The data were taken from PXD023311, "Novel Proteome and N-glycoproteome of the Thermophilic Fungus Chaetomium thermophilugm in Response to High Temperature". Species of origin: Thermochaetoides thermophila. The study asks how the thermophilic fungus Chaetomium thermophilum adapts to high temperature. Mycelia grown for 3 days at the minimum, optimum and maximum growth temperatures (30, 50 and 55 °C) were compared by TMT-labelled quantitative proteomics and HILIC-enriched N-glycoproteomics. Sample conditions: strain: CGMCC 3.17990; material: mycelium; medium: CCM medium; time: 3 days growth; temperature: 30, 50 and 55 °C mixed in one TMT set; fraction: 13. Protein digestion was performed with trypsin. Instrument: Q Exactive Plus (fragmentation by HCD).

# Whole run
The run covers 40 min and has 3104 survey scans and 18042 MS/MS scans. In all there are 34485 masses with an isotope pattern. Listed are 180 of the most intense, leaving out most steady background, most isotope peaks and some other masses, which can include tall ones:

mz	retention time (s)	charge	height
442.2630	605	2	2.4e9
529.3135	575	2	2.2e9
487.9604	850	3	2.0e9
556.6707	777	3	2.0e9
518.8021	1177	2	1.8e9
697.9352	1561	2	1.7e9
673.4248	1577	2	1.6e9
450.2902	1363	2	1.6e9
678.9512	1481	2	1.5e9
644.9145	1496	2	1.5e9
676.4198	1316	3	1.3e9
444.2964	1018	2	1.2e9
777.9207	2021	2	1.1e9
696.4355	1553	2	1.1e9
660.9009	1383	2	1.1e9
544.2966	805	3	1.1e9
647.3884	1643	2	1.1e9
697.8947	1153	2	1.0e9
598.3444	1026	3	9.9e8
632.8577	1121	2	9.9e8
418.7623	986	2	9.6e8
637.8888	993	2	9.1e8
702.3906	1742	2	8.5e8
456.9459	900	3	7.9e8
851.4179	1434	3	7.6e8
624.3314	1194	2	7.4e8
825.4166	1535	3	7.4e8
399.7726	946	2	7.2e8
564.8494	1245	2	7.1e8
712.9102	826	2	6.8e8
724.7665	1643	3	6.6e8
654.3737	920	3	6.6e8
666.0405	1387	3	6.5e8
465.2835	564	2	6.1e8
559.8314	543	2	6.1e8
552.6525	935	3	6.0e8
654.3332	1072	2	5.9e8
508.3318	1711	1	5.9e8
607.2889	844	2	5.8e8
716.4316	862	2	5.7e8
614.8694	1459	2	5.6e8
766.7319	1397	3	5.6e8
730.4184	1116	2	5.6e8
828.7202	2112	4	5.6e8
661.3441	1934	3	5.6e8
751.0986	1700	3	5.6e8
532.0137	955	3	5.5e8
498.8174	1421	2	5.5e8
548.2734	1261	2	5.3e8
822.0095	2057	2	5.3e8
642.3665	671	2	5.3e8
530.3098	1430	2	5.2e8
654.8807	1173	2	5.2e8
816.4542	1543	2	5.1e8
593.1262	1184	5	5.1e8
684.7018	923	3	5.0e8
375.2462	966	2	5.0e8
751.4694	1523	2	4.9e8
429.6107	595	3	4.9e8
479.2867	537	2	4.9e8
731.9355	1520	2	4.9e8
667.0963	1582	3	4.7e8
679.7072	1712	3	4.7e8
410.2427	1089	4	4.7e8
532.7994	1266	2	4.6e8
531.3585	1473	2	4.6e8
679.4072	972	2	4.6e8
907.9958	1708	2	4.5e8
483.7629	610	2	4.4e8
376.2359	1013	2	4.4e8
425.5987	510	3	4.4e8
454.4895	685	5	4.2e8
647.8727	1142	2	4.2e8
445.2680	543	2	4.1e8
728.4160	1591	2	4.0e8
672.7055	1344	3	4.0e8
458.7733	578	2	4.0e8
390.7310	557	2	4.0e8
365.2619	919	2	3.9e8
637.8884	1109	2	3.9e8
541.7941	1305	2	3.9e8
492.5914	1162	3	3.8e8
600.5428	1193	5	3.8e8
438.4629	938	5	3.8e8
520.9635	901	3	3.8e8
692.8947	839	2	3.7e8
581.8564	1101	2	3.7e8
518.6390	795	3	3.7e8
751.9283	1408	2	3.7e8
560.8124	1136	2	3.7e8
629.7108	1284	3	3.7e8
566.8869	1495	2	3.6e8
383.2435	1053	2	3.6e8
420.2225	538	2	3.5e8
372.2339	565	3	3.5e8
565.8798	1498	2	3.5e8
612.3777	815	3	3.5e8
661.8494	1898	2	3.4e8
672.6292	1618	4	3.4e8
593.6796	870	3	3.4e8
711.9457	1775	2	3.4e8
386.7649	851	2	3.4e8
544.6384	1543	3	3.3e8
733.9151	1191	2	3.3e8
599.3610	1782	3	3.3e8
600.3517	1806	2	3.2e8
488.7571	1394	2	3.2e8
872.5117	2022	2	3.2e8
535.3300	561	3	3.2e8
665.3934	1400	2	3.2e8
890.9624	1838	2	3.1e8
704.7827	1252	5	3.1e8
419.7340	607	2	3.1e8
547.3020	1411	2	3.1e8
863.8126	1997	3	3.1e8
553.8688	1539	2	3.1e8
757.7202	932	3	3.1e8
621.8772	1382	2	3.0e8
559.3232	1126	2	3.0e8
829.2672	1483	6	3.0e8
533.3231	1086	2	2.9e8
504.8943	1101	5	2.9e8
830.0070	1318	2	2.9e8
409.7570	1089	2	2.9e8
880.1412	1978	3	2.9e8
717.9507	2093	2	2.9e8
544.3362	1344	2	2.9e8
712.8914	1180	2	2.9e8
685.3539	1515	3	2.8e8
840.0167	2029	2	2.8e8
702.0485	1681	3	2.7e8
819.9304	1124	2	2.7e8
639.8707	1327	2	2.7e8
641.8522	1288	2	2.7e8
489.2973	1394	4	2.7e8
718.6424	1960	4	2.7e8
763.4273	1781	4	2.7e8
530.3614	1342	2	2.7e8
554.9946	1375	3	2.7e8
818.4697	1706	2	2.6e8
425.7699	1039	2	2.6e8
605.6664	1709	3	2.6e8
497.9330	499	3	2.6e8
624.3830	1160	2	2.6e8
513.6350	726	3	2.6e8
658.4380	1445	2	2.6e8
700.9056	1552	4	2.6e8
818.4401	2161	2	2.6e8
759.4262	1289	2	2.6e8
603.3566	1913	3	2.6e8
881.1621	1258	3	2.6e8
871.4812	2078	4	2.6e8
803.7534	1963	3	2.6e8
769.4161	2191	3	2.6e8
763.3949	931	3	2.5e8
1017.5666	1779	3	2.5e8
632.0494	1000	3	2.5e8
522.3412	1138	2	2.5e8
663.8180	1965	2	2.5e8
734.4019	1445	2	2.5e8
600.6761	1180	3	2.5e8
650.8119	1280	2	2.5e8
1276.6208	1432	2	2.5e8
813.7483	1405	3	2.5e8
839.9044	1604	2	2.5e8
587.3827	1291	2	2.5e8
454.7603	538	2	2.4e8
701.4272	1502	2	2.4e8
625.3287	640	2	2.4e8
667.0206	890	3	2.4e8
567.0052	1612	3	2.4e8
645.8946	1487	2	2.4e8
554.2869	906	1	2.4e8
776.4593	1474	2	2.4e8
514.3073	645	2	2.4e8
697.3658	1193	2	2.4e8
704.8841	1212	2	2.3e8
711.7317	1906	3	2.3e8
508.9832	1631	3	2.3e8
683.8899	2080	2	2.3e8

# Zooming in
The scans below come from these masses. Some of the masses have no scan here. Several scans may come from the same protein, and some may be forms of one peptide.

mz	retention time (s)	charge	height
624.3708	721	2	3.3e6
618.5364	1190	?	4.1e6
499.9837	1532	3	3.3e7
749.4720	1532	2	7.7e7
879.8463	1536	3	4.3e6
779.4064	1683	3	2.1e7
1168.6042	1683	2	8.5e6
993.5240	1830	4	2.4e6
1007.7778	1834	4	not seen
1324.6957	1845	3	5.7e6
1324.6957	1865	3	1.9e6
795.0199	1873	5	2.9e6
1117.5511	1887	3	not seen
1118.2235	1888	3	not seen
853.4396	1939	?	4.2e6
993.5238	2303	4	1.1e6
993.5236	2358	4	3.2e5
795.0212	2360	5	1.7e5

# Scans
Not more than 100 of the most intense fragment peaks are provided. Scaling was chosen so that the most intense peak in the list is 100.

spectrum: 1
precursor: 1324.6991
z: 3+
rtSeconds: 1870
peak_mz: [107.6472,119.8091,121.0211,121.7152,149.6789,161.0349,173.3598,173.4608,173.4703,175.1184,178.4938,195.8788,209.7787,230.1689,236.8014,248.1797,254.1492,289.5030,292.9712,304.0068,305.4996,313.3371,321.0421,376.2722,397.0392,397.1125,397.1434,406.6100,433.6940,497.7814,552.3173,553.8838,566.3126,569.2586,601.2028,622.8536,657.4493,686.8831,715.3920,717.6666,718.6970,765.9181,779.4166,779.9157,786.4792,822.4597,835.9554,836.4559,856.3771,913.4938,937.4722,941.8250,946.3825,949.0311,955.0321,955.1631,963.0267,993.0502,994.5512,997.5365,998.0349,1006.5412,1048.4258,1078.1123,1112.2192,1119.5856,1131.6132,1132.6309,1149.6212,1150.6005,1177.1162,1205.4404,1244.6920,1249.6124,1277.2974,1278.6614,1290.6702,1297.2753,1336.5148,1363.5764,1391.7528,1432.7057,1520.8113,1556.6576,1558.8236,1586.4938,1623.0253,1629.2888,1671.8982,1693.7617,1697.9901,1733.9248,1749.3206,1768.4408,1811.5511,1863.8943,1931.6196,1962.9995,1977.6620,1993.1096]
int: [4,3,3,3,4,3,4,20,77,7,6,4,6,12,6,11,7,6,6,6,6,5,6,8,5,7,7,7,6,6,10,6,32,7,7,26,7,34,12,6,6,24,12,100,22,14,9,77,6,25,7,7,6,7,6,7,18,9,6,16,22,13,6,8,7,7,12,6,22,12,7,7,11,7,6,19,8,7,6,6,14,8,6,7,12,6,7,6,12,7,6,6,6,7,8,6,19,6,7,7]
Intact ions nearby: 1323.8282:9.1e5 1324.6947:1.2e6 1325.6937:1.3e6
Assignments: y1 +R at 175.12, y7 at 786.48, y10 +FTD at 1149.62, y11 +E at 1278.66, y12 +I at 1391.75, y21^2+ at 1150.60, b4 at 994.55, b4^2+ at 497.78, b5 +H at 1131.61, b5^2+ at 566.31, b6 +L at 1244.69, b6^2+ at 622.85, b7^2+ +Q at 686.88, b8^2+ +G at 715.39, b9 +E at 1558.82, b9^2+ at 779.92, b10 +L at 1671.90, b10^2+ at 836.46, b12^2+ +PG at 913.49, b13^2+ +V at 963.03, b14^2+ +S at 1006.54, b16^2+ +PE at 1119.59, b19^2+ +NVE at 1290.67, b14-H2O^2+ at 997.54, b14-NH3^2+ at 998.03, internal PGV at 254.15, internal PENVE at 569.26, tag ion at 230.17
Candidates:
* [+229.1629]-DK[+229.1629]EYHLQGELPGVSPENVEIEFTDAQTIVVR with an M+1 precursor, probability 0.99
From: Putative heat shock protein (CTHT_0042100, G0SAF6, Chaetomium thermophilum)

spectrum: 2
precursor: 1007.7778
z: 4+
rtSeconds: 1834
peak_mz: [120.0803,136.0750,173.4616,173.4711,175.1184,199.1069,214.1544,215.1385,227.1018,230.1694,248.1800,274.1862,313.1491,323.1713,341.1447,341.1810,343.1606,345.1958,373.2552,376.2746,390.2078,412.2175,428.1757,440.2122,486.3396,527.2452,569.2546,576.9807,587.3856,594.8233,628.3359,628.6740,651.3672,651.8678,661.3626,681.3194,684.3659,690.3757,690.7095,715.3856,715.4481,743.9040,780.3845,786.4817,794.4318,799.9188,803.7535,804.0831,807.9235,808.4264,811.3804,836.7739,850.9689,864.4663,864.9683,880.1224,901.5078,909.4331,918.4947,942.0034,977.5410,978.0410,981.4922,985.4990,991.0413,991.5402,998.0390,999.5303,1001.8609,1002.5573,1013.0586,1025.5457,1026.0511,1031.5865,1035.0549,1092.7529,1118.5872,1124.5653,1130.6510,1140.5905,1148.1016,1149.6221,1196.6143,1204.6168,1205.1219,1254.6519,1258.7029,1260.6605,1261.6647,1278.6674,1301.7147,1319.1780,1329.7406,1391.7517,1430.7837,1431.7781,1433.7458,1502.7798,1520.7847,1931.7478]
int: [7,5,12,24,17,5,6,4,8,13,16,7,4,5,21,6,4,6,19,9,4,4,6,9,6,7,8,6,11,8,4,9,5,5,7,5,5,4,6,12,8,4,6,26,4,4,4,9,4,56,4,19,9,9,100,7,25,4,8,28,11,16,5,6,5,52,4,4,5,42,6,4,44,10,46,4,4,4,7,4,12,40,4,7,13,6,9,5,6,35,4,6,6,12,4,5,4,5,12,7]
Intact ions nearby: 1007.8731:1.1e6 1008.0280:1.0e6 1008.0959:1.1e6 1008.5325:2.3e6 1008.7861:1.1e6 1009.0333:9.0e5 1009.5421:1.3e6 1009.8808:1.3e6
Assignments: y1 +R at 175.12, y2 +V at 274.19, y3 +V at 373.26, y4 +I at 486.34, y5 +T at 587.39, y6 +Q at 715.45, y7 +A at 786.48, y8 +D at 901.51, y9 +T at 1002.56, y10 +F at 1149.62, y11 +E at 1278.67, y12 +I at 1391.75, y13 +E at 1520.78, b1 +[+229.1629]-D at 345.20, b5^2+ at 594.82, b6 +L at 1301.71, b6^2+ at 651.37, b8^2+ +QG at 743.90, b9^2+ +E at 808.43, b10^2+ +L at 864.97, b10^3+ at 576.98, b12^2+ +PG at 942.00, b12^3+ at 628.34, b13^2+ +V at 991.54, b13^3+ at 661.36, b14^2+ +S at 1035.05, b14^3+ at 690.38, b16^2+ +PE at 1148.10, b17^2+ +N at 1205.12, b17^3+ at 803.75, b18^2+ +V at 1254.65, b18^3+ at 836.77, b19^2+ +E at 1319.18, y11-H2O at 1260.66, y13-H2O at 1502.78, b4-NH3 at 977.54, b9-NH3^2+ at 799.92, b14-H2O^2+ at 1026.05, b17-NH3^2+ at 1196.61, internal PE-CO at 199.11, internal TI at 215.14, internal PE at 227.10, internal PEN at 341.14, internal PGVS at 341.18, internal ENV at 343.16, internal SPEN at 428.18, internal PENV at 440.21, internal PENVE at 569.25, immonium F at 120.08, immonium Y at 136.08, tag ion at 230.17, b6^2+ M+1 at 651.87, b14^3+ M+1 at 690.71, b17^3+ M+1 at 804.08, y11-H2O M+1 at 1261.66
Candidates:
* [+229.1629]-DK[+229.1629]EYH[+57.0215]LQGELPGVSPENVEIEFTDAQTIVVR, probability 0.60
* [+229.1629]-DK[+229.1629]E[+57.0215]YHLQGELPGVSPENVEIEFTDAQTIVVR, probability 0.15
* something unlisted, probability 0.25
From: Putative heat shock protein (CTHT_0042100, G0SAF6, Chaetomium thermophilum), if the peptide is right

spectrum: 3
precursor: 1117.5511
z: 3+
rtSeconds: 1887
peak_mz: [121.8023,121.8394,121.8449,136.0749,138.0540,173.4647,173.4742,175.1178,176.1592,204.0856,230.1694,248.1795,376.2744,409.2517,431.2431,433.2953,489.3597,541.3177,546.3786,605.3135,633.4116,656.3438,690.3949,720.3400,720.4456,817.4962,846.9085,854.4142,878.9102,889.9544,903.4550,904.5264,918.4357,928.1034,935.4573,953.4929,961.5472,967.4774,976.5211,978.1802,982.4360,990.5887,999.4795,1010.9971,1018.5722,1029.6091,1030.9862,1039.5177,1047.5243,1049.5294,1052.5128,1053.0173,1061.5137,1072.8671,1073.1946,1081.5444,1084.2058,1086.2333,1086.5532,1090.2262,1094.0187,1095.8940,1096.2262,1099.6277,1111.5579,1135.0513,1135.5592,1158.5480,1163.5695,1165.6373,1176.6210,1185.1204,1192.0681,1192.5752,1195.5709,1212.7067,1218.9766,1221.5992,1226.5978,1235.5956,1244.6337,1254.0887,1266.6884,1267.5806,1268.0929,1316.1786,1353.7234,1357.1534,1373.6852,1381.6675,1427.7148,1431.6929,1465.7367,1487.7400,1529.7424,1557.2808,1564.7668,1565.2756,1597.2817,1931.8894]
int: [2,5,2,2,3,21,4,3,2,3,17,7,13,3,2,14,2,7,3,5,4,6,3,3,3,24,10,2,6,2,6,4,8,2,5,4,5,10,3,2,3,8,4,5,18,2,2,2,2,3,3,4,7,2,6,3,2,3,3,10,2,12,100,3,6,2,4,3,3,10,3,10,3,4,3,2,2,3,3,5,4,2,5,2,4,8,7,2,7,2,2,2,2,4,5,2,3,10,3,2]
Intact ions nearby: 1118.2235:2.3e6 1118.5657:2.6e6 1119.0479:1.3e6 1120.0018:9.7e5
Assignments: y1 +K[+229.1629] at 376.27, y2 +G at 433.30, y3 +L at 546.38, y4 +S at 633.41, y5 +S at 720.45, y6 +P at 817.50, y6^2+ at 409.25, y7 +S at 904.53, y8 +G at 961.55, y9 +G at 1018.57, y10 +F at 1165.64, y11 +T at 1266.69, y12 +S at 1353.72, y20^2+ at 1185.12, y22^2+ +FD at 1316.18, y23^2+ +D at 1373.69, y25^2+ +LD at 1487.74, b3 +[+229.1629]-M[+15.9949]LD at 605.31, b4 +D at 720.34, b6 +FD at 982.44, b12^2+ at 878.91, b13^2+ +L at 935.46, b14^2+ +Q at 999.48, b18^2+ at 1195.57, b20^2+ +GS at 1267.58, y20-NH3^2+ at 1176.62, b3-CH4SO at 541.32, b4-CH4SO at 656.34, b6-CH4SO at 918.44, b17-NH3^2+ at 1158.55, parent-CH4SO^3+ at 1096.23, parent-H2O^3+ at 1111.56, immonium Y at 136.07, tag ion at 230.17, b20^2+ M+1 at 1268.09
Candidates:
* [+229.1629]-M[+15.9949]LDDFDRYAQQQLQSTFGGSPSSLGK[+229.1629], probability 0.90
From: Putative heat shock protein (CTHT_0042100, G0SAF6, Chaetomium thermophilum)

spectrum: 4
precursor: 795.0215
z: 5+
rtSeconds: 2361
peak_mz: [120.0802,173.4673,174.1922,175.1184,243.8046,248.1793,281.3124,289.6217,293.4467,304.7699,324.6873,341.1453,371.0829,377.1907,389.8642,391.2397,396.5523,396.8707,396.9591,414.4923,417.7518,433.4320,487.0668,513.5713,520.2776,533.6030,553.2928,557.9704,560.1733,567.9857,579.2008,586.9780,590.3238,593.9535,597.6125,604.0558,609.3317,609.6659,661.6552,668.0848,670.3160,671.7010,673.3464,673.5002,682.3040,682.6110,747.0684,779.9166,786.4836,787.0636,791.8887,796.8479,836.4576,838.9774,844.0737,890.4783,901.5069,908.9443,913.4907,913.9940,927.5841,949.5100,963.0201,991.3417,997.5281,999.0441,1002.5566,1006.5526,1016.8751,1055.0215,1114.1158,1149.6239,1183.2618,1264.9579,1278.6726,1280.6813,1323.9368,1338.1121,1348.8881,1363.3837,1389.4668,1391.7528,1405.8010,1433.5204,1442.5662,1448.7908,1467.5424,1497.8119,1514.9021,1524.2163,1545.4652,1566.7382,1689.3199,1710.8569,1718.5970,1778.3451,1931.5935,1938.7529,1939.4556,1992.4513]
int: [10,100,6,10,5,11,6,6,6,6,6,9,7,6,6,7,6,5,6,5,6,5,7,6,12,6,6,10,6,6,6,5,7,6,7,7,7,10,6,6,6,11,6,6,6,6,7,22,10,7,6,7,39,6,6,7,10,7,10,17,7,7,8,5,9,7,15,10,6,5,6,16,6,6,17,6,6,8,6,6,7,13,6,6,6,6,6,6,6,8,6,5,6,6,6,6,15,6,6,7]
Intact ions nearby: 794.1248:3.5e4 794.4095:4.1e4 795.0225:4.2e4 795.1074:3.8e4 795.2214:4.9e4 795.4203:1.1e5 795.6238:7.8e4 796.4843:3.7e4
Assignments: y1 +R at 175.12, y7 at 786.48, y8 +D at 901.51, y9 +T at 1002.56, y10 +F at 1149.62, y11 +E at 1278.67, y12 +I at 1391.75, b9^2+ at 779.92, b9^3+ at 520.28, b10^2+ +L at 836.46, b10^3+ at 557.97, b11^3+ +P at 590.32, b12^2+ +G at 913.49, b12^3+ at 609.33, b13^2+ +V at 963.02, b14^2+ +S at 1006.55, b14-H2O^2+ at 997.53, internal PEN at 341.15, immonium F at 120.08, b12^3+ M+1 at 609.67, b12^2+ M+1 at 913.99
Candidates:
* [+229.1629]-DK[+229.1629]EYHLQGELPGVSPENVEIEFTDAQTIVVR, probability 0.90
From: Putative heat shock protein (CTHT_0042100, G0SAF6, Chaetomium thermophilum)

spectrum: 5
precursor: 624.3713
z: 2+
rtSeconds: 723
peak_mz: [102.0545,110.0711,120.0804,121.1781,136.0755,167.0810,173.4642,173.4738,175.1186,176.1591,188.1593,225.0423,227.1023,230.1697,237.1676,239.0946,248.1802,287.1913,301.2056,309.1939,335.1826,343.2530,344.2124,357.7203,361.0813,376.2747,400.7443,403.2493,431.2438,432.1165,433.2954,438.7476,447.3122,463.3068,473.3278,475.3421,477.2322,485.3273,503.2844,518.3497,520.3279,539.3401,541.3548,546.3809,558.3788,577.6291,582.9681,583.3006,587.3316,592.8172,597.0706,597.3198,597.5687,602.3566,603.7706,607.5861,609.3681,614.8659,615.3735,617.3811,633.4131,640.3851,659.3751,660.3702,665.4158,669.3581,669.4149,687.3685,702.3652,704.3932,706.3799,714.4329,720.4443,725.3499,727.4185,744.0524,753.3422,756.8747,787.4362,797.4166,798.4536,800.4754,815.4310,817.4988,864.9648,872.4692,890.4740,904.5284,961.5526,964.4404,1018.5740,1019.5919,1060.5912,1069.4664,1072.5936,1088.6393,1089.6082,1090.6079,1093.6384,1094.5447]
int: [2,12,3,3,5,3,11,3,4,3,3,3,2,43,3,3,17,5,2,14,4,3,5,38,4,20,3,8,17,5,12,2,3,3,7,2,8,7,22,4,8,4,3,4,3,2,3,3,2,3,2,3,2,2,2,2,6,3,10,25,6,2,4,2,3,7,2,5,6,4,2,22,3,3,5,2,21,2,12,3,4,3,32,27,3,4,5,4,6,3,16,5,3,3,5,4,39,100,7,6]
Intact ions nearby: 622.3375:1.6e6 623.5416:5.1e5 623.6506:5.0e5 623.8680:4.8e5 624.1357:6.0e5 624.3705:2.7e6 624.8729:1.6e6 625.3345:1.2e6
Compared with scan 3, the neutral mass is about 2102.90 Da lighter. The peaks in common include scan 3's y1, y2, y3, y4, y5, y6, y7 and y8.
Assignments: y1 +K[+229.1629] at 376.27, y2 +G at 433.30, y3 +L at 546.38, y4 +S at 633.41, y5 +S at 720.44, y6 +P at 817.50, y7 +S at 904.53, y8 +G at 961.55, b1 +[+229.1629]-G at 287.19, b2 +G at 344.21, b3 +S at 431.24, b6 +PSS at 702.37, b8 +LG at 872.47, y6-NH3 at 800.48, b5-H2O at 597.32, a3 at 403.25, tag ion at 230.17
Candidates:
* [+229.1629]-GGSPSSLGK[+229.1629], probability 0.99
From: Putative heat shock protein (CTHT_0042100, G0SAF6, Chaetomium thermophilum)

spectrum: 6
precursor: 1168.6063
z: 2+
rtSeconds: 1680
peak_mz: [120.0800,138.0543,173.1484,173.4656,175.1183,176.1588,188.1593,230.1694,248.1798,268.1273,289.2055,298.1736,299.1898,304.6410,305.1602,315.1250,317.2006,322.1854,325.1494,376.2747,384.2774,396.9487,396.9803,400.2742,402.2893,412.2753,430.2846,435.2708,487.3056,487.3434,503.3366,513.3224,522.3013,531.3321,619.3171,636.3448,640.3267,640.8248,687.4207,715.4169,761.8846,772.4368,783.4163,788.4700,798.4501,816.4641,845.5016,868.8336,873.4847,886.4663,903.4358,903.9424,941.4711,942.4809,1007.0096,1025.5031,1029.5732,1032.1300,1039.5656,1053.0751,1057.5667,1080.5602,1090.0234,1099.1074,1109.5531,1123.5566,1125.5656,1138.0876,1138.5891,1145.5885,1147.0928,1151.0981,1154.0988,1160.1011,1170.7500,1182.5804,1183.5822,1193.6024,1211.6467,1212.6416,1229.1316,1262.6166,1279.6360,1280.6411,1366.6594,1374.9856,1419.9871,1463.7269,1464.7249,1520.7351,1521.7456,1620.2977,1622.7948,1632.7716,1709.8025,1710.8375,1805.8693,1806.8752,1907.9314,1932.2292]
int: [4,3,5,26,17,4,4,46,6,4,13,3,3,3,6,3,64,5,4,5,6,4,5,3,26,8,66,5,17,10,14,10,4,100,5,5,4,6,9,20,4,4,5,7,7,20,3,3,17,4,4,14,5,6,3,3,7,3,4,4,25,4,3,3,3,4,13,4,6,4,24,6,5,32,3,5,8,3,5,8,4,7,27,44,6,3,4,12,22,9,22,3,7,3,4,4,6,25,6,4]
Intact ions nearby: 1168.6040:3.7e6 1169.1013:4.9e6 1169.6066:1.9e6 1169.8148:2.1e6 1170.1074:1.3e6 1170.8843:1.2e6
Assignments: y1 +R at 175.12, y2 +F at 322.19, y3 +L at 435.27, y4 +S at 522.30, y5 +N at 636.34, y6 +F at 783.42, y8 +GT at 941.47, y10 +PS at 1125.57, y11 +G at 1182.58, y12 +P at 1279.64, y12^2+ at 640.33, y13 +S at 1366.66, y14 +P at 1463.73, y15 +G at 1520.74, y18 +PST at 1805.87, y18^2+ at 903.44, b1 +[+229.1629]-S at 317.20, b2 +I at 430.28, b3 +T at 531.33, b5 +PS at 715.42, b6 +T at 816.46, b7 +G at 873.48, b9 +PS at 1057.57, b11 +PG at 1211.65, y2-NH3 at 305.16, y5-NH3 at 619.32, y12-NH3 at 1262.62, b2-H2O at 412.28, b3-H2O at 513.32, b6-H2O at 798.45, b9-H2O at 1039.57, a1 at 289.21, a2 at 402.29, a3 at 503.34, a5 at 687.42, a6 at 788.47, a9 at 1029.57, parent-NH3^2+ at 1160.10, immonium F at 120.08, tag ion at 230.17, y12^2+ M+1 at 640.82, y8 M+1 at 942.48
Candidates:
* [+229.1629]-SITPSTGPSPGPSGTFNSLFR, probability 0.99
From: Putative heat shock protein (CTHT_0042100, G0SAF6, Chaetomium thermophilum)

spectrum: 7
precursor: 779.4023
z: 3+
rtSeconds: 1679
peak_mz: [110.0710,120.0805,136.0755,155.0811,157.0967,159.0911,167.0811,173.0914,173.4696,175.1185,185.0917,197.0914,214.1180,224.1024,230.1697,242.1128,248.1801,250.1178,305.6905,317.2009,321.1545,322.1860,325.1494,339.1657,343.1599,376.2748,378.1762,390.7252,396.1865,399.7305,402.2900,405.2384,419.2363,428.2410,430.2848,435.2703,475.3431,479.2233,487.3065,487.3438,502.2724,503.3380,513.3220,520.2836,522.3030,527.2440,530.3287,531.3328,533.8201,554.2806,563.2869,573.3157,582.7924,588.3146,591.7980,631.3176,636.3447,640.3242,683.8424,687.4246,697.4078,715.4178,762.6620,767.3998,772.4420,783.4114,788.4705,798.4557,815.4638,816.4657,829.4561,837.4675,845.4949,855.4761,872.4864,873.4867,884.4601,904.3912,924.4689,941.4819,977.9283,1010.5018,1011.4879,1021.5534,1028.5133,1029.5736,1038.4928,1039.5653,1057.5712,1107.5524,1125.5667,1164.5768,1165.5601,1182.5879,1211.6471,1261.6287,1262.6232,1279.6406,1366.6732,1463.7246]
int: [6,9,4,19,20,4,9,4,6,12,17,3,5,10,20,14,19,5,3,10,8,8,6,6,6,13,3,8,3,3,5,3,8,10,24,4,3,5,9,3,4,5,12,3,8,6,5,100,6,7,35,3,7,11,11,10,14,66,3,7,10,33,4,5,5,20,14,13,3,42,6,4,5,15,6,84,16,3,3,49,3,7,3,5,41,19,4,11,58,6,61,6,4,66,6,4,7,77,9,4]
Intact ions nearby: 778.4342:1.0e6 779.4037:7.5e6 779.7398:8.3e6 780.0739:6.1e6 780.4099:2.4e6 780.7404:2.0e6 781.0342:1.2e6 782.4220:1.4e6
Same neutral mass as scan 6, in a different charge state and at about the same time. Recurring here: scan 6's y6, y8, y10, y11, y12, y12^2+, y13 and y14.
Assignments: y1 +R at 175.12, y2 +F at 322.19, y3 +L at 435.27, y4 +S at 522.30, y5 +N at 636.34, y6 +F at 783.41, y7 +T at 884.46, y8 +G at 941.48, y9 +S at 1028.51, y10 +P at 1125.57, y10^2+ at 563.29, y11 +G at 1182.59, y11^2+ at 591.80, y12 +P at 1279.64, y12^2+ at 640.32, y13 +S at 1366.67, y13^2+ at 683.84, y14 +P at 1463.72, y20^2+ at 1010.50, b1 +[+229.1629]-S at 317.20, b2 +I at 430.28, b3 +T at 531.33, b5 +PS at 715.42, b6 +T at 816.47, b7 +G at 873.49, b9 +PS at 1057.57, b11 +PG at 1211.65, y9-NH3 at 1011.49, y10-H2O at 1107.55, y10-H2O^2+ at 554.28, y11-H2O at 1164.58, y11-NH3 at 1165.56, y11-H2O^2+ at 582.79, y12-H2O at 1261.63, y12-NH3 at 1262.62, y12-H2O^2+ at 631.32, b3-H2O at 513.32, b5-H2O at 697.41, b6-H2O at 798.46, b7-H2O at 855.48, b9-H2O at 1039.57, a2 at 402.29, a3 at 503.34, a5 at 687.42, a6 at 788.47, a7 at 845.49, a9 at 1029.57, internal GP at 155.08, internal PS-CO at 157.10, internal PS-H2O at 167.08, internal PS at 185.09, internal GPS-H2O at 224.10, internal GPS at 242.11, internal GPSP at 339.17, internal PSTG at 343.16, internal PGPSG at 396.19, internal PSTGPS at 527.24, immonium F at 120.08, tag ion at 230.17
Candidates:
* [+229.1629]-SITPSTGPSPGPSGTFNSLFR, probability 0.99
From: Putative heat shock protein (CTHT_0042100, G0SAF6, Chaetomium thermophilum)

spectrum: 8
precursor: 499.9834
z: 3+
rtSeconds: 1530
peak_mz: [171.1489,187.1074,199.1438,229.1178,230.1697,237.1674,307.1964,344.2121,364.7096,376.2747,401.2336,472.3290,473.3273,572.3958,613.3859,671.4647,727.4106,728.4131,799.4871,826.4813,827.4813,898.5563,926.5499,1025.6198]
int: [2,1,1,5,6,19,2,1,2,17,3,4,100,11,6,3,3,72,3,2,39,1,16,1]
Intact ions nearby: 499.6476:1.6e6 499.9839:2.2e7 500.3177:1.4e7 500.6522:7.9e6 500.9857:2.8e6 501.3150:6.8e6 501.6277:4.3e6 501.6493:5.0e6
Assignments: y1 +K[+229.1629] at 376.27, y2 +P at 473.33, y2^2+ at 237.17, y3 +V at 572.40, y4 +V at 671.46, b1 +[+229.1629]-N at 344.21, b2 +G at 401.23, b4 +VL at 613.39, b5 +D at 728.41, b6 +V at 827.48, b7 +V at 926.55, b8 +V at 1025.62, a6 at 799.49, a7 at 898.56, internal VV-CO at 171.15, internal VV at 199.14, internal LD at 229.12, tag ion at 230.17
Candidates:
* [+229.1629]-NGVLDVVVPK[+229.1629], probability 0.99
From: Putative heat shock protein (CTHT_0042100, G0SAF6, Chaetomium thermophilum)

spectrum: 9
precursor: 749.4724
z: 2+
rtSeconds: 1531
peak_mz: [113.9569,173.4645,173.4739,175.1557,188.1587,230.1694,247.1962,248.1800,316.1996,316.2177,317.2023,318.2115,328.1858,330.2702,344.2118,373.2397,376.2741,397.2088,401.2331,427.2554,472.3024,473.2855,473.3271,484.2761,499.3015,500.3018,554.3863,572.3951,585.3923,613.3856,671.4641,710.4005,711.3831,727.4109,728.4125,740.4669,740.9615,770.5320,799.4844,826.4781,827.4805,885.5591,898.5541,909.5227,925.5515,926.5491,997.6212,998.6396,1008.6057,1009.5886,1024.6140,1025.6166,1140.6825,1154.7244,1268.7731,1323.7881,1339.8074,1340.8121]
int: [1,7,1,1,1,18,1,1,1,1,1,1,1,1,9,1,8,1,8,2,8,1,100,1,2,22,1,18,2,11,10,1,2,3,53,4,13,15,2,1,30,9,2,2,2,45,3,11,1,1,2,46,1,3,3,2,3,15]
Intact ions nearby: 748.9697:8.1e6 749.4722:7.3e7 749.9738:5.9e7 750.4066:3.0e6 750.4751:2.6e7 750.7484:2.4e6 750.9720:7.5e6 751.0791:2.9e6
Same neutral mass as scan 8, at another charge and at about the same time. Shared peaks include scan 8's b5, b6, b7, b8, y1, y2, y3 and y4.
Assignments: y1 +K[+229.1629] at 376.27, y2 +P at 473.33, y3 +V at 572.40, y4 +V at 671.46, y5 +V at 770.53, y6 +D at 885.56, y7 +L at 998.64, y9 +GV at 1154.72, b1 +[+229.1629]-N at 344.21, b2 +G at 401.23, b3 +V at 500.30, b4 +L at 613.39, b5 +D at 728.41, b6 +V at 827.48, b7 +V at 926.55, b8 +V at 1025.62, y3-H2O at 554.39, b5-H2O at 710.40, b5-NH3 at 711.38, b7-NH3 at 909.52, a1 at 316.22, a2 at 373.24, a3 at 472.30, a4 at 585.39, a6 at 799.48, a7 at 898.55, a8 at 997.62, parent-H2O^2+ at 740.47, parent-NH3^2+ at 740.96, internal VLD at 328.19, internal VLDV at 427.26, tag ion at 230.17
Candidates:
* [+229.1629]-NGVLDVVVPK[+229.1629], probability 0.99
From: Putative heat shock protein (CTHT_0042100, G0SAF6, Chaetomium thermophilum)

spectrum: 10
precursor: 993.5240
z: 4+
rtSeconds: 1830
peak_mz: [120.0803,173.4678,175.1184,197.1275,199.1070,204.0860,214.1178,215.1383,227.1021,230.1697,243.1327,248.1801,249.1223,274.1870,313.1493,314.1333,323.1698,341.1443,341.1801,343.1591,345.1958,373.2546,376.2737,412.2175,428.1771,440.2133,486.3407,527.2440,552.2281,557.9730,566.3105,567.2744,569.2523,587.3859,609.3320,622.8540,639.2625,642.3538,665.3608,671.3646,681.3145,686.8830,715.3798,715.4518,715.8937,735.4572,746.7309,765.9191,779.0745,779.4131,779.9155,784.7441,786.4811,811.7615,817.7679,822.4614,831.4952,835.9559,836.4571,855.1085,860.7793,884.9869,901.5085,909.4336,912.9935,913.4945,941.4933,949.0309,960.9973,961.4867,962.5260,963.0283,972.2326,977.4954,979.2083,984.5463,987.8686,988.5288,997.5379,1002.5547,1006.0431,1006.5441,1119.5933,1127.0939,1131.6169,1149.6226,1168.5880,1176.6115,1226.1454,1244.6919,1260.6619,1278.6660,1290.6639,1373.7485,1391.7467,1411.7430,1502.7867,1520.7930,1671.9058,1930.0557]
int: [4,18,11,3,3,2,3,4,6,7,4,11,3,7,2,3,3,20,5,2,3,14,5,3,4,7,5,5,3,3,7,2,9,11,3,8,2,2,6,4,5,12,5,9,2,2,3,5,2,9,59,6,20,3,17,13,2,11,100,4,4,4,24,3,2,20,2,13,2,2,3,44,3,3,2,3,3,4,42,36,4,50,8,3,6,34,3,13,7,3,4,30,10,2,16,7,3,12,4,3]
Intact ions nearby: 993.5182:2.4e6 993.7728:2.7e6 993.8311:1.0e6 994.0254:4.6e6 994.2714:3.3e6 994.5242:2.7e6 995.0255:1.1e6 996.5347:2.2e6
Same neutral mass as scan 4, in a different charge state, but 9 min earlier. Shared peaks include scan 4's b14^2+, y1, y7, y8, y9, y10, y11 and y12.
Assignments: y1 +R at 175.12, y2 +V at 274.19, y3 +V at 373.25, y4 +I at 486.34, y5 +T at 587.39, y7 +AQ at 786.48, y8 +D at 901.51, y9 +T at 1002.55, y10 +F at 1149.62, y11 +E at 1278.67, y12 +I at 1391.75, y13 +E at 1520.79, b1 +[+229.1629]-D at 345.20, b3 +K[+229.1629]E at 831.50, b5 +YH at 1131.62, b5^2+ at 566.31, b6 +L at 1244.69, b6^2+ at 622.85, b7^2+ +Q at 686.88, b9^2+ +GE at 779.92, b10 +L at 1671.91, b10^2+ at 836.46, b10^3+ at 557.97, b11^2+ +P at 884.99, b12^2+ +G at 913.49, b12^3+ at 609.33, b13^2+ +V at 963.03, b13^3+ at 642.35, b14^2+ +S at 1006.54, b14^3+ at 671.36, b16^2+ +PE at 1119.59, b16^3+ at 746.73, b17^2+ +N at 1176.61, b17^3+ at 784.74, b18^2+ +V at 1226.15, b18^3+ at 817.77, b19^2+ +E at 1290.66, b19^3+ at 860.78, b21^2+ +IE at 1411.74, b21^3+ at 941.49, y9-H2O at 984.55, y11-H2O at 1260.66, y12-H2O at 1373.75, y13-H2O at 1502.79, b14-H2O^2+ at 997.54, internal TI-H2O at 197.13, internal PE-CO at 199.11, internal NV at 214.12, internal TI at 215.14, internal PE at 227.10, internal EL at 243.13, internal FT at 249.12, internal SPE at 314.13, internal PEN at 341.14, internal PGVS at 341.18, internal ENV at 343.16, internal SPEN at 428.18, internal PENV at 440.21, internal PGVSPE at 567.27, internal PENVE at 569.25, immonium F at 120.08, tag ion at 230.17
Candidates:
* [+229.1629]-DK[+229.1629]EYHLQGELPGVSPENVEIEFTDAQTIVVR, probability 0.99
From: Putative heat shock protein (CTHT_0042100, G0SAF6, Chaetomium thermophilum)

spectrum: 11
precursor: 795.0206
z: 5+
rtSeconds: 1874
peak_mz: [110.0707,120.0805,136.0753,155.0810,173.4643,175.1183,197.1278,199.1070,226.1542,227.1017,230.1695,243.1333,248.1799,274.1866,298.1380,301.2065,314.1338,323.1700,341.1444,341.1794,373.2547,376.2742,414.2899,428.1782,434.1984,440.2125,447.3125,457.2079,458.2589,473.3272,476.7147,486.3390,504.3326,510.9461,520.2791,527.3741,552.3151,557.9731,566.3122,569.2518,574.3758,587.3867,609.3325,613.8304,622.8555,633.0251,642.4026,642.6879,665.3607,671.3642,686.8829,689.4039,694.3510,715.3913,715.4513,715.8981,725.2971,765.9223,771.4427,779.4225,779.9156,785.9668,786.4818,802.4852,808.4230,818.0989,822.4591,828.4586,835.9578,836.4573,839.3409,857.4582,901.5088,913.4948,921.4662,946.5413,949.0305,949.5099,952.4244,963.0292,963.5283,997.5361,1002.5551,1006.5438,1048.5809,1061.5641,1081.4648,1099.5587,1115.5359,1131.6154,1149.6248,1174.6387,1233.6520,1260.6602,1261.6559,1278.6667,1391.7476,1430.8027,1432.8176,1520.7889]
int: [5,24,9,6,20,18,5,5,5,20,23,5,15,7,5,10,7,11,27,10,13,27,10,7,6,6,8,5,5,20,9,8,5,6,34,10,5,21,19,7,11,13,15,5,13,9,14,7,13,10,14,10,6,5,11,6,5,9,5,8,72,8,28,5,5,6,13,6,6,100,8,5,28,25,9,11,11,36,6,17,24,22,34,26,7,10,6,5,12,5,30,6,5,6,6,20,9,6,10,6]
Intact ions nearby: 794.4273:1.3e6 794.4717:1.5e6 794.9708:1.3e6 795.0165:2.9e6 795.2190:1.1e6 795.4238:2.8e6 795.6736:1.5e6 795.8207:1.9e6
Same neutral mass as scan 10, at another charge. Recurring here: that scan's y5, y7, y8, y9, y10, y11, y12 and y13.
Assignments: y1 +R at 175.12, y2 +V at 274.19, y3 +V at 373.25, y4 +I at 486.34, y5 +T at 587.39, y6 +Q at 715.45, y7 +A at 786.48, y8 +D at 901.51, y9 +T at 1002.56, y10 +F at 1149.62, y11 +E at 1278.67, y12 +I at 1391.75, y13 +E at 1520.79, b5 at 1131.62, b5^2+ at 566.31, b6^2+ +L at 622.86, b7^2+ +Q at 686.88, b7^3+ at 458.26, b8^2+ +G at 715.39, b9^2+ +E at 779.92, b9^3+ at 520.28, b10^2+ +L at 836.46, b10^3+ at 557.97, b12^2+ +PG at 913.49, b12^3+ at 609.33, b13^2+ +V at 963.03, b14^2+ +S at 1006.54, b14^3+ at 671.36, y11-H2O at 1260.66, b14-H2O^2+ at 997.54, internal PG at 155.08, internal PE-CO at 199.11, internal PE at 227.10, internal EL at 243.13, internal SPE at 314.13, internal PEN at 341.14, internal PGVS at 341.18, internal SPEN at 428.18, internal PENV at 440.21, internal PENVE at 569.25, immonium H at 110.07, immonium F at 120.08, immonium Y at 136.08, tag ion at 230.17, b8^2+ M+1 at 715.90, b13^2+ M+1 at 963.53, y11-H2O M+1 at 1261.66
Candidates:
* [+229.1629]-DK[+229.1629]EYHLQGELPGVSPENVEIEFTDAQTIVVR, probability 0.99
From: Putative heat shock protein (CTHT_0042100, G0SAF6, Chaetomium thermophilum)
Another precursor seems to contribute: [+229.1629]-ALLDELEQAK[+229.1629] (2+, m/z 794.47): y1 at 376.27, b2 at 414.29, y2 at 447.31, b3 at 527.37, b4 at 642.40, b5 at 771.44, y6 at 946.54, y7 at 1061.56

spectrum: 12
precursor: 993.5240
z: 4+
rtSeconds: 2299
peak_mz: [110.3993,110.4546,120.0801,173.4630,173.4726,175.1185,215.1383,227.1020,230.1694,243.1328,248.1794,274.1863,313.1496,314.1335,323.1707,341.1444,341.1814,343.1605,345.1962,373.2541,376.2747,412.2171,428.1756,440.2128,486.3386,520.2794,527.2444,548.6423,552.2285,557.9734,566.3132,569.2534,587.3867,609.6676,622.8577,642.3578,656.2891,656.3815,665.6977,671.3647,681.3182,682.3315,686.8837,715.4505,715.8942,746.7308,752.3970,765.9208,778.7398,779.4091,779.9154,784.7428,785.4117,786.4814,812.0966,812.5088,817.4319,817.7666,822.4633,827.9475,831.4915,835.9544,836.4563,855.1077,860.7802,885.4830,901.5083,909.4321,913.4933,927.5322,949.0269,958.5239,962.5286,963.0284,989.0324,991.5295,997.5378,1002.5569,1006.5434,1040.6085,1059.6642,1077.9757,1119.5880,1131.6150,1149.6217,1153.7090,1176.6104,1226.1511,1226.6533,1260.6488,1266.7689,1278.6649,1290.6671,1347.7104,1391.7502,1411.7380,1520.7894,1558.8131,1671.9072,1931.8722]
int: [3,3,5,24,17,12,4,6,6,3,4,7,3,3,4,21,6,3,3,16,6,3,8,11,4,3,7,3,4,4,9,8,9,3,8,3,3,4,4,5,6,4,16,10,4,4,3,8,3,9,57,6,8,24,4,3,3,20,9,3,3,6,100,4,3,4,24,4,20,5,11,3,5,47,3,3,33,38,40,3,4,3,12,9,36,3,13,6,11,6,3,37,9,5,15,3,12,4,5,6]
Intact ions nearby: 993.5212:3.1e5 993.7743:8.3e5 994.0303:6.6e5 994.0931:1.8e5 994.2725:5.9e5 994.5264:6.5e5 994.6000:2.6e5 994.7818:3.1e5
The same precursor as scan 10, but 8 min later. Shared peaks include that scan's y5, y7, y8, y9, y10, y11, y12 and y13.
Assignments: y1 +R at 175.12, y2 +V at 274.19, y3 +V at 373.25, y4 +I at 486.34, y5 +T at 587.39, y6 +Q at 715.45, y7 +A at 786.48, y8 +D at 901.51, y9 +T at 1002.56, y10 +F at 1149.62, y11 +E at 1278.66, y12 +I at 1391.75, y13 +E at 1520.79, b1 +[+229.1629]-D at 345.20, b3 +K[+229.1629]E at 831.49, b5 +YH at 1131.62, b5^2+ at 566.31, b6^2+ +L at 622.86, b7^2+ +Q at 686.88, b9 +GE at 1558.81, b9^2+ at 779.92, b9^3+ at 520.28, b10 +L at 1671.91, b10^2+ at 836.46, b10^3+ at 557.97, b12^2+ +PG at 913.49, b13^2+ +V at 963.03, b13^3+ at 642.36, b14^2+ +S at 1006.54, b14^3+ at 671.36, b16^2+ +PE at 1119.59, b16^3+ at 746.73, b17^2+ +N at 1176.61, b17^3+ at 784.74, b18^2+ +V at 1226.15, b18^3+ at 817.77, b19^2+ +E at 1290.67, b19^3+ at 860.78, b21^2+ +IE at 1411.74, y11-H2O at 1260.65, b10-NH3^2+ at 827.95, b14-H2O^2+ at 997.54, internal TI at 215.14, internal PE at 227.10, internal EL at 243.13, internal SPE at 314.13, internal PEN at 341.14, internal PGVS at 341.18, internal ENV at 343.16, internal SPEN at 428.18, internal PENV at 440.21, internal PENVE at 569.25, immonium F at 120.08, tag ion at 230.17, b18^2+ M+1 at 1226.65
Candidates:
* [+229.1629]-DK[+229.1629]EYHLQGELPGVSPENVEIEFTDAQTIVVR, probability 0.99
From: Putative heat shock protein (CTHT_0042100, G0SAF6, Chaetomium thermophilum)

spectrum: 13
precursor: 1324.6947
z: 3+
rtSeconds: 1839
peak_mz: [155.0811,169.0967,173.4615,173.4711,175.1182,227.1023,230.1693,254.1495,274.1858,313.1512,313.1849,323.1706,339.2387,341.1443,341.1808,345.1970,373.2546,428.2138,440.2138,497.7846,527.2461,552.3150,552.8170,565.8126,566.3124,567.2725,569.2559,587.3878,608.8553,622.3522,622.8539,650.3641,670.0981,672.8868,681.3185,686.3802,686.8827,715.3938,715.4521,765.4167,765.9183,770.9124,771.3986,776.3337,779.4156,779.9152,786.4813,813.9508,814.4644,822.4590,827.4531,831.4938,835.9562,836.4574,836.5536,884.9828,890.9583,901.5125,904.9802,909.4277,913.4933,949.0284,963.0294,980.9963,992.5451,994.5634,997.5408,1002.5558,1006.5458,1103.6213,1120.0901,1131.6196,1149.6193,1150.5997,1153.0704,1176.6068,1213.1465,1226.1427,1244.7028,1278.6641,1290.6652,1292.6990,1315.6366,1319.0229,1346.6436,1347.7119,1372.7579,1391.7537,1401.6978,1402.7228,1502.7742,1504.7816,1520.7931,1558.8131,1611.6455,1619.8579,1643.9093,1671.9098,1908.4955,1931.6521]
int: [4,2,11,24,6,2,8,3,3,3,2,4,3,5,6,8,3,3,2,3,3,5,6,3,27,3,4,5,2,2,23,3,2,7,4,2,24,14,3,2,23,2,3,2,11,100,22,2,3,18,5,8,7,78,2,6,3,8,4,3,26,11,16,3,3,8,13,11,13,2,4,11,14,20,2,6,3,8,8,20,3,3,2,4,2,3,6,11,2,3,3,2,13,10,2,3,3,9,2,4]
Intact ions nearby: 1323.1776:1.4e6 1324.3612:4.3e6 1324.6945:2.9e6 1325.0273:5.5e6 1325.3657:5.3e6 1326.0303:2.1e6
Assignments: y1 +R at 175.12, y2 +V at 274.19, y3 +V at 373.25, y5 +TI at 587.39, y6 +Q at 715.45, y7 +A at 786.48, y8 +D at 901.51, y9 +T at 1002.56, y10 +F at 1149.62, y11 +E at 1278.66, y12 +I at 1391.75, y13 +E at 1520.79, y14 +V at 1619.86, y21^2+ at 1150.60, b1 +[+229.1629]-D at 345.20, b3 +K[+229.1629]E at 831.49, b4 +Y at 994.56, b4^2+ at 497.78, b5 +H at 1131.62, b5^2+ at 566.31, b6 +L at 1244.70, b6^2+ at 622.85, b7 +Q at 1372.76, b7^2+ at 686.88, b8^2+ +G at 715.39, b9 +E at 1558.81, b9^2+ at 779.92, b10 +L at 1671.91, b10^2+ at 836.46, b11^2+ +P at 884.98, b12^2+ +G at 913.49, b13^2+ +V at 963.03, b14^2+ +S at 1006.55, b17^2+ +PEN at 1176.61, b18^2+ +V at 1226.14, b19^2+ +E at 1290.67, y13-H2O at 1502.77, b3-NH3 at 814.46, b9-H2O^2+ at 770.91, b9-NH3^2+ at 771.40, b10-H2O^2+ at 827.45, b12-NH3^2+ at 904.98, b14-H2O^2+ at 997.54, b21-H2O^2+ at 1402.72, a5 at 1103.62, a10 at 1643.91, internal PG at 155.08, internal PE at 227.10, internal PGV at 254.15, internal PEN at 341.14, internal PGVS at 341.18, internal LQGE at 428.21, internal PENV at 440.21, internal PGVSPE at 567.27, internal PENVE at 569.26, tag ion at 230.17
Candidates:
* [+229.1629]-DK[+229.1629]EYHLQGELPGVSPENVEIEFTDAQTIVVR with an M+1 precursor, probability 0.99
From: Putative heat shock protein (CTHT_0042100, G0SAF6, Chaetomium thermophilum)

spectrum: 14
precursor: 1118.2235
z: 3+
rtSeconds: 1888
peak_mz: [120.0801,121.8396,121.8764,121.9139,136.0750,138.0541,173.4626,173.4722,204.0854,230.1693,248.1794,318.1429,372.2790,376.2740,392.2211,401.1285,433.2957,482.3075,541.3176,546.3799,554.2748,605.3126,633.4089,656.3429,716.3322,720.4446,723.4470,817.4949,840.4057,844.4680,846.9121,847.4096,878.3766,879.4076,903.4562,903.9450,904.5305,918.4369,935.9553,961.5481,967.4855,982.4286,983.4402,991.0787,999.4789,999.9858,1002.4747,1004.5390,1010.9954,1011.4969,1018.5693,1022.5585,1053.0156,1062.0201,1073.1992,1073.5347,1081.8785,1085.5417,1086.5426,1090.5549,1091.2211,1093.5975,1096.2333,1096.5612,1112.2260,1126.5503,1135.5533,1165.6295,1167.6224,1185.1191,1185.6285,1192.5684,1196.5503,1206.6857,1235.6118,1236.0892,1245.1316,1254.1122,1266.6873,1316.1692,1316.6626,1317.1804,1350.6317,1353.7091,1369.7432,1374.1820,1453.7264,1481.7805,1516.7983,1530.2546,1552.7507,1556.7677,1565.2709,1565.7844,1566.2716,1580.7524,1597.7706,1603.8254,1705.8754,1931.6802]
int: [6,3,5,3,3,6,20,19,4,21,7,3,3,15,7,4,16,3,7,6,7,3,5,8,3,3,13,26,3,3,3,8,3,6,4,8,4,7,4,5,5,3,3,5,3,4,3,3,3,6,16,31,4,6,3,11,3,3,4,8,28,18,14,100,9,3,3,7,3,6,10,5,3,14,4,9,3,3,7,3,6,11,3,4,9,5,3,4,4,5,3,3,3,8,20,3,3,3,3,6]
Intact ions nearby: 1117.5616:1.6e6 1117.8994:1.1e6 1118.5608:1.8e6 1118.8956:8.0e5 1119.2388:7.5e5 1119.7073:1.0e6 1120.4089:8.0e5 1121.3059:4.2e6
Assignments: y1 +K[+229.1629] at 376.27, y2 +G at 433.30, y3 +L at 546.38, y4 +S at 633.41, y5 +S at 720.44, y6 +P at 817.49, y7 +S at 904.53, y8 +G at 961.55, y9 +G at 1018.57, y10 +F at 1165.63, y11 +T at 1266.69, y12 +S at 1353.71, y13 +Q at 1481.78, y20^2+ at 1185.63, y22^2+ +FD at 1316.66, y23^2+ +D at 1374.18, b3 +[+229.1629]-M[+15.9949]LD at 605.31, b6 +DFD at 982.43, b12^2+ at 879.41, b13^2+ +L at 935.96, b14^2+ +Q at 999.99, y15-NH3 at 1705.88, b3-CH4SO at 541.32, b4-CH4SO at 656.34, b6-CH4SO at 918.44, parent-CH4SO^3+ at 1096.56, parent-NH3^3+ at 1112.23, immonium F at 120.08, immonium Y at 136.08, tag ion at 230.17, b6 M+1 at 983.44
Candidates:
* [+229.1629]-M[+15.9949]LDDFDRYAQ[+0.9840]QQLQSTFGGSPSSLGK[+229.1629] with an M+1 precursor, probability 0.30
* [+229.1629]-M[+15.9949]LDDFDRYAQQ[+0.9840]QLQSTFGGSPSSLGK[+229.1629] with an M+1 precursor, probability 0.30
* [+229.1629]-M[+15.9949]LDDFDRYAQQQ[+0.9840]LQSTFGGSPSSLGK[+229.1629] with an M+1 precursor, probability 0.25
* something unlisted, probability 0.15
From: Putative heat shock protein (CTHT_0042100, G0SAF6, Chaetomium thermophilum)

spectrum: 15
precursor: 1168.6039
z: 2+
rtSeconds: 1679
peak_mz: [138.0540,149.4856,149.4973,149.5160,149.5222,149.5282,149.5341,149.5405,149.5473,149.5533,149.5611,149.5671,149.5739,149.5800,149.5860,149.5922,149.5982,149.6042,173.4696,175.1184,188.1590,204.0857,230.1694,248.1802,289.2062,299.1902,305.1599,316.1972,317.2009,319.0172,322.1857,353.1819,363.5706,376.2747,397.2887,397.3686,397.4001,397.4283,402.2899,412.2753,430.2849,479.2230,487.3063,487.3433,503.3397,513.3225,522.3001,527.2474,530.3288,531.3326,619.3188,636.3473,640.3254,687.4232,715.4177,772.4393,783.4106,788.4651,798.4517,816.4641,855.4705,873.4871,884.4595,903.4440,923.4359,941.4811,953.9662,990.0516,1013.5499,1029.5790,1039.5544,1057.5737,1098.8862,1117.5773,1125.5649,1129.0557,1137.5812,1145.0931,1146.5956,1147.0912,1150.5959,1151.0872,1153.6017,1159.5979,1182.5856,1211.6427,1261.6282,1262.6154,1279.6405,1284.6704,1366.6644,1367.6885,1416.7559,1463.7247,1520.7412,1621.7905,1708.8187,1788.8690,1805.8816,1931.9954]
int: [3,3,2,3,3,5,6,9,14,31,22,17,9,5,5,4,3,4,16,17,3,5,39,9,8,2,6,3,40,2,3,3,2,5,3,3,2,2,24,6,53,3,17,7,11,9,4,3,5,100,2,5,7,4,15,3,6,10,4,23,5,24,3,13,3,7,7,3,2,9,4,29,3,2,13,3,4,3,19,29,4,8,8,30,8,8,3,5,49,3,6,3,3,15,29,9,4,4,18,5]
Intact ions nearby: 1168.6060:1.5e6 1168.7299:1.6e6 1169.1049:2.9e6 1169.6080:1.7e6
The same precursor as scan 6 and at about the same time. Recurring here: that scan's y11, y12, y12^2+, y13, y14, y15, y18 and y18^2+.
Assignments: y1 +R at 175.12, y2 +F at 322.19, y4 +SL at 522.30, y5 +N at 636.35, y6 +F at 783.41, y7 +T at 884.46, y8 +G at 941.48, y10 +PS at 1125.56, y11 +G at 1182.59, y12 +P at 1279.64, y12^2+ at 640.33, y13 +S at 1366.66, y14 +P at 1463.72, y15 +G at 1520.74, y16 +T at 1621.79, y17 +S at 1708.82, y18 +P at 1805.88, y18^2+ at 903.44, y19^2+ +T at 953.97, b1 +[+229.1629]-S at 317.20, b2 +I at 430.28, b3 +T at 531.33, b5 +PS at 715.42, b6 +T at 816.46, b7 +G at 873.49, b9 +PS at 1057.57, b11 +PG at 1211.64, y2-NH3 at 305.16, y5-NH3 at 619.32, y12-H2O at 1261.63, y12-NH3 at 1262.62, b2-H2O at 412.28, b3-H2O at 513.32, b6-H2O at 798.45, b7-H2O at 855.47, b9-H2O at 1039.55, a1 at 289.21, a2 at 402.29, a3 at 503.34, a5 at 687.42, a6 at 788.47, a9 at 1029.58, parent-H2O^2+ at 1159.60, internal PSTGPS at 527.25, tag ion at 230.17
Candidates:
* [+229.1629]-SITPSTGPSPGPSGTFNSLFR, probability 0.99
From: Putative heat shock protein (CTHT_0042100, G0SAF6, Chaetomium thermophilum)

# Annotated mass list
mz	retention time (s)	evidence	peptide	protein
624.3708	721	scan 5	[+229.1629]-GGSPSSLGK[+229.1629]	Putative heat shock protein (G0SAF6)
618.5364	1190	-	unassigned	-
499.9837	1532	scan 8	[+229.1629]-NGVLDVVVPK[+229.1629]	Putative heat shock protein (G0SAF6)
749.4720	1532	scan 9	[+229.1629]-NGVLDVVVPK[+229.1629]	Putative heat shock protein (G0SAF6)
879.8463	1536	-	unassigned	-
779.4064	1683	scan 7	[+229.1629]-SITPSTGPSPGPSGTFNSLFR	Putative heat shock protein (G0SAF6)
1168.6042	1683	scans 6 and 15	[+229.1629]-SITPSTGPSPGPSGTFNSLFR	Putative heat shock protein (G0SAF6)
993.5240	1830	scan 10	[+229.1629]-DK[+229.1629]EYHLQGELPGVSPENVEIEFTDAQTIVVR	Putative heat shock protein (G0SAF6)
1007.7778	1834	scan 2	[+229.1629]-DK[+229.1629]EYH[+57.0215]LQGELPGVSPENVEIEFTDAQTIVVR (uncertain)	Putative heat shock protein (G0SAF6), if the peptide is right
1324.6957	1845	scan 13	[+229.1629]-DK[+229.1629]EYHLQGELPGVSPENVEIEFTDAQTIVVR with an M+1 precursor	Putative heat shock protein (G0SAF6)
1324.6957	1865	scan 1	[+229.1629]-DK[+229.1629]EYHLQGELPGVSPENVEIEFTDAQTIVVR with an M+1 precursor	Putative heat shock protein (G0SAF6)
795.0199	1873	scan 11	[+229.1629]-DK[+229.1629]EYHLQGELPGVSPENVEIEFTDAQTIVVR	Putative heat shock protein (G0SAF6)
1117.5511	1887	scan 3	[+229.1629]-M[+15.9949]LDDFDRYAQQQLQSTFGGSPSSLGK[+229.1629]	Putative heat shock protein (G0SAF6)
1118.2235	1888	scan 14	[+229.1629]-M[+15.9949]LDDFDRYAQ[+0.9840]QQLQSTFGGSPSSLGK[+229.1629] with an M+1 precursor (uncertain)	Putative heat shock protein (G0SAF6)
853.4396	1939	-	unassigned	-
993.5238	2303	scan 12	[+229.1629]-DK[+229.1629]EYHLQGELPGVSPENVEIEFTDAQTIVVR	Putative heat shock protein (G0SAF6)
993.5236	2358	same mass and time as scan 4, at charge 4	[+229.1629]-DK[+229.1629]EYHLQGELPGVSPENVEIEFTDAQTIVVR	Putative heat shock protein (G0SAF6)
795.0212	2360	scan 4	[+229.1629]-DK[+229.1629]EYHLQGELPGVSPENVEIEFTDAQTIVVR	Putative heat shock protein (G0SAF6)

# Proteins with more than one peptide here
- Scans 1, 3, 4, 5, 6, 7, 8, 9, 10, 11, 12, 13, 14 and 15: 5 peptides of Putative heat shock protein (CTHT_0042100, G0SAF6, Chaetomium thermophilum). These scans cover residues 10-56, 69-99 and 173-182 of its 196 residues. Scan 2 may belong here too.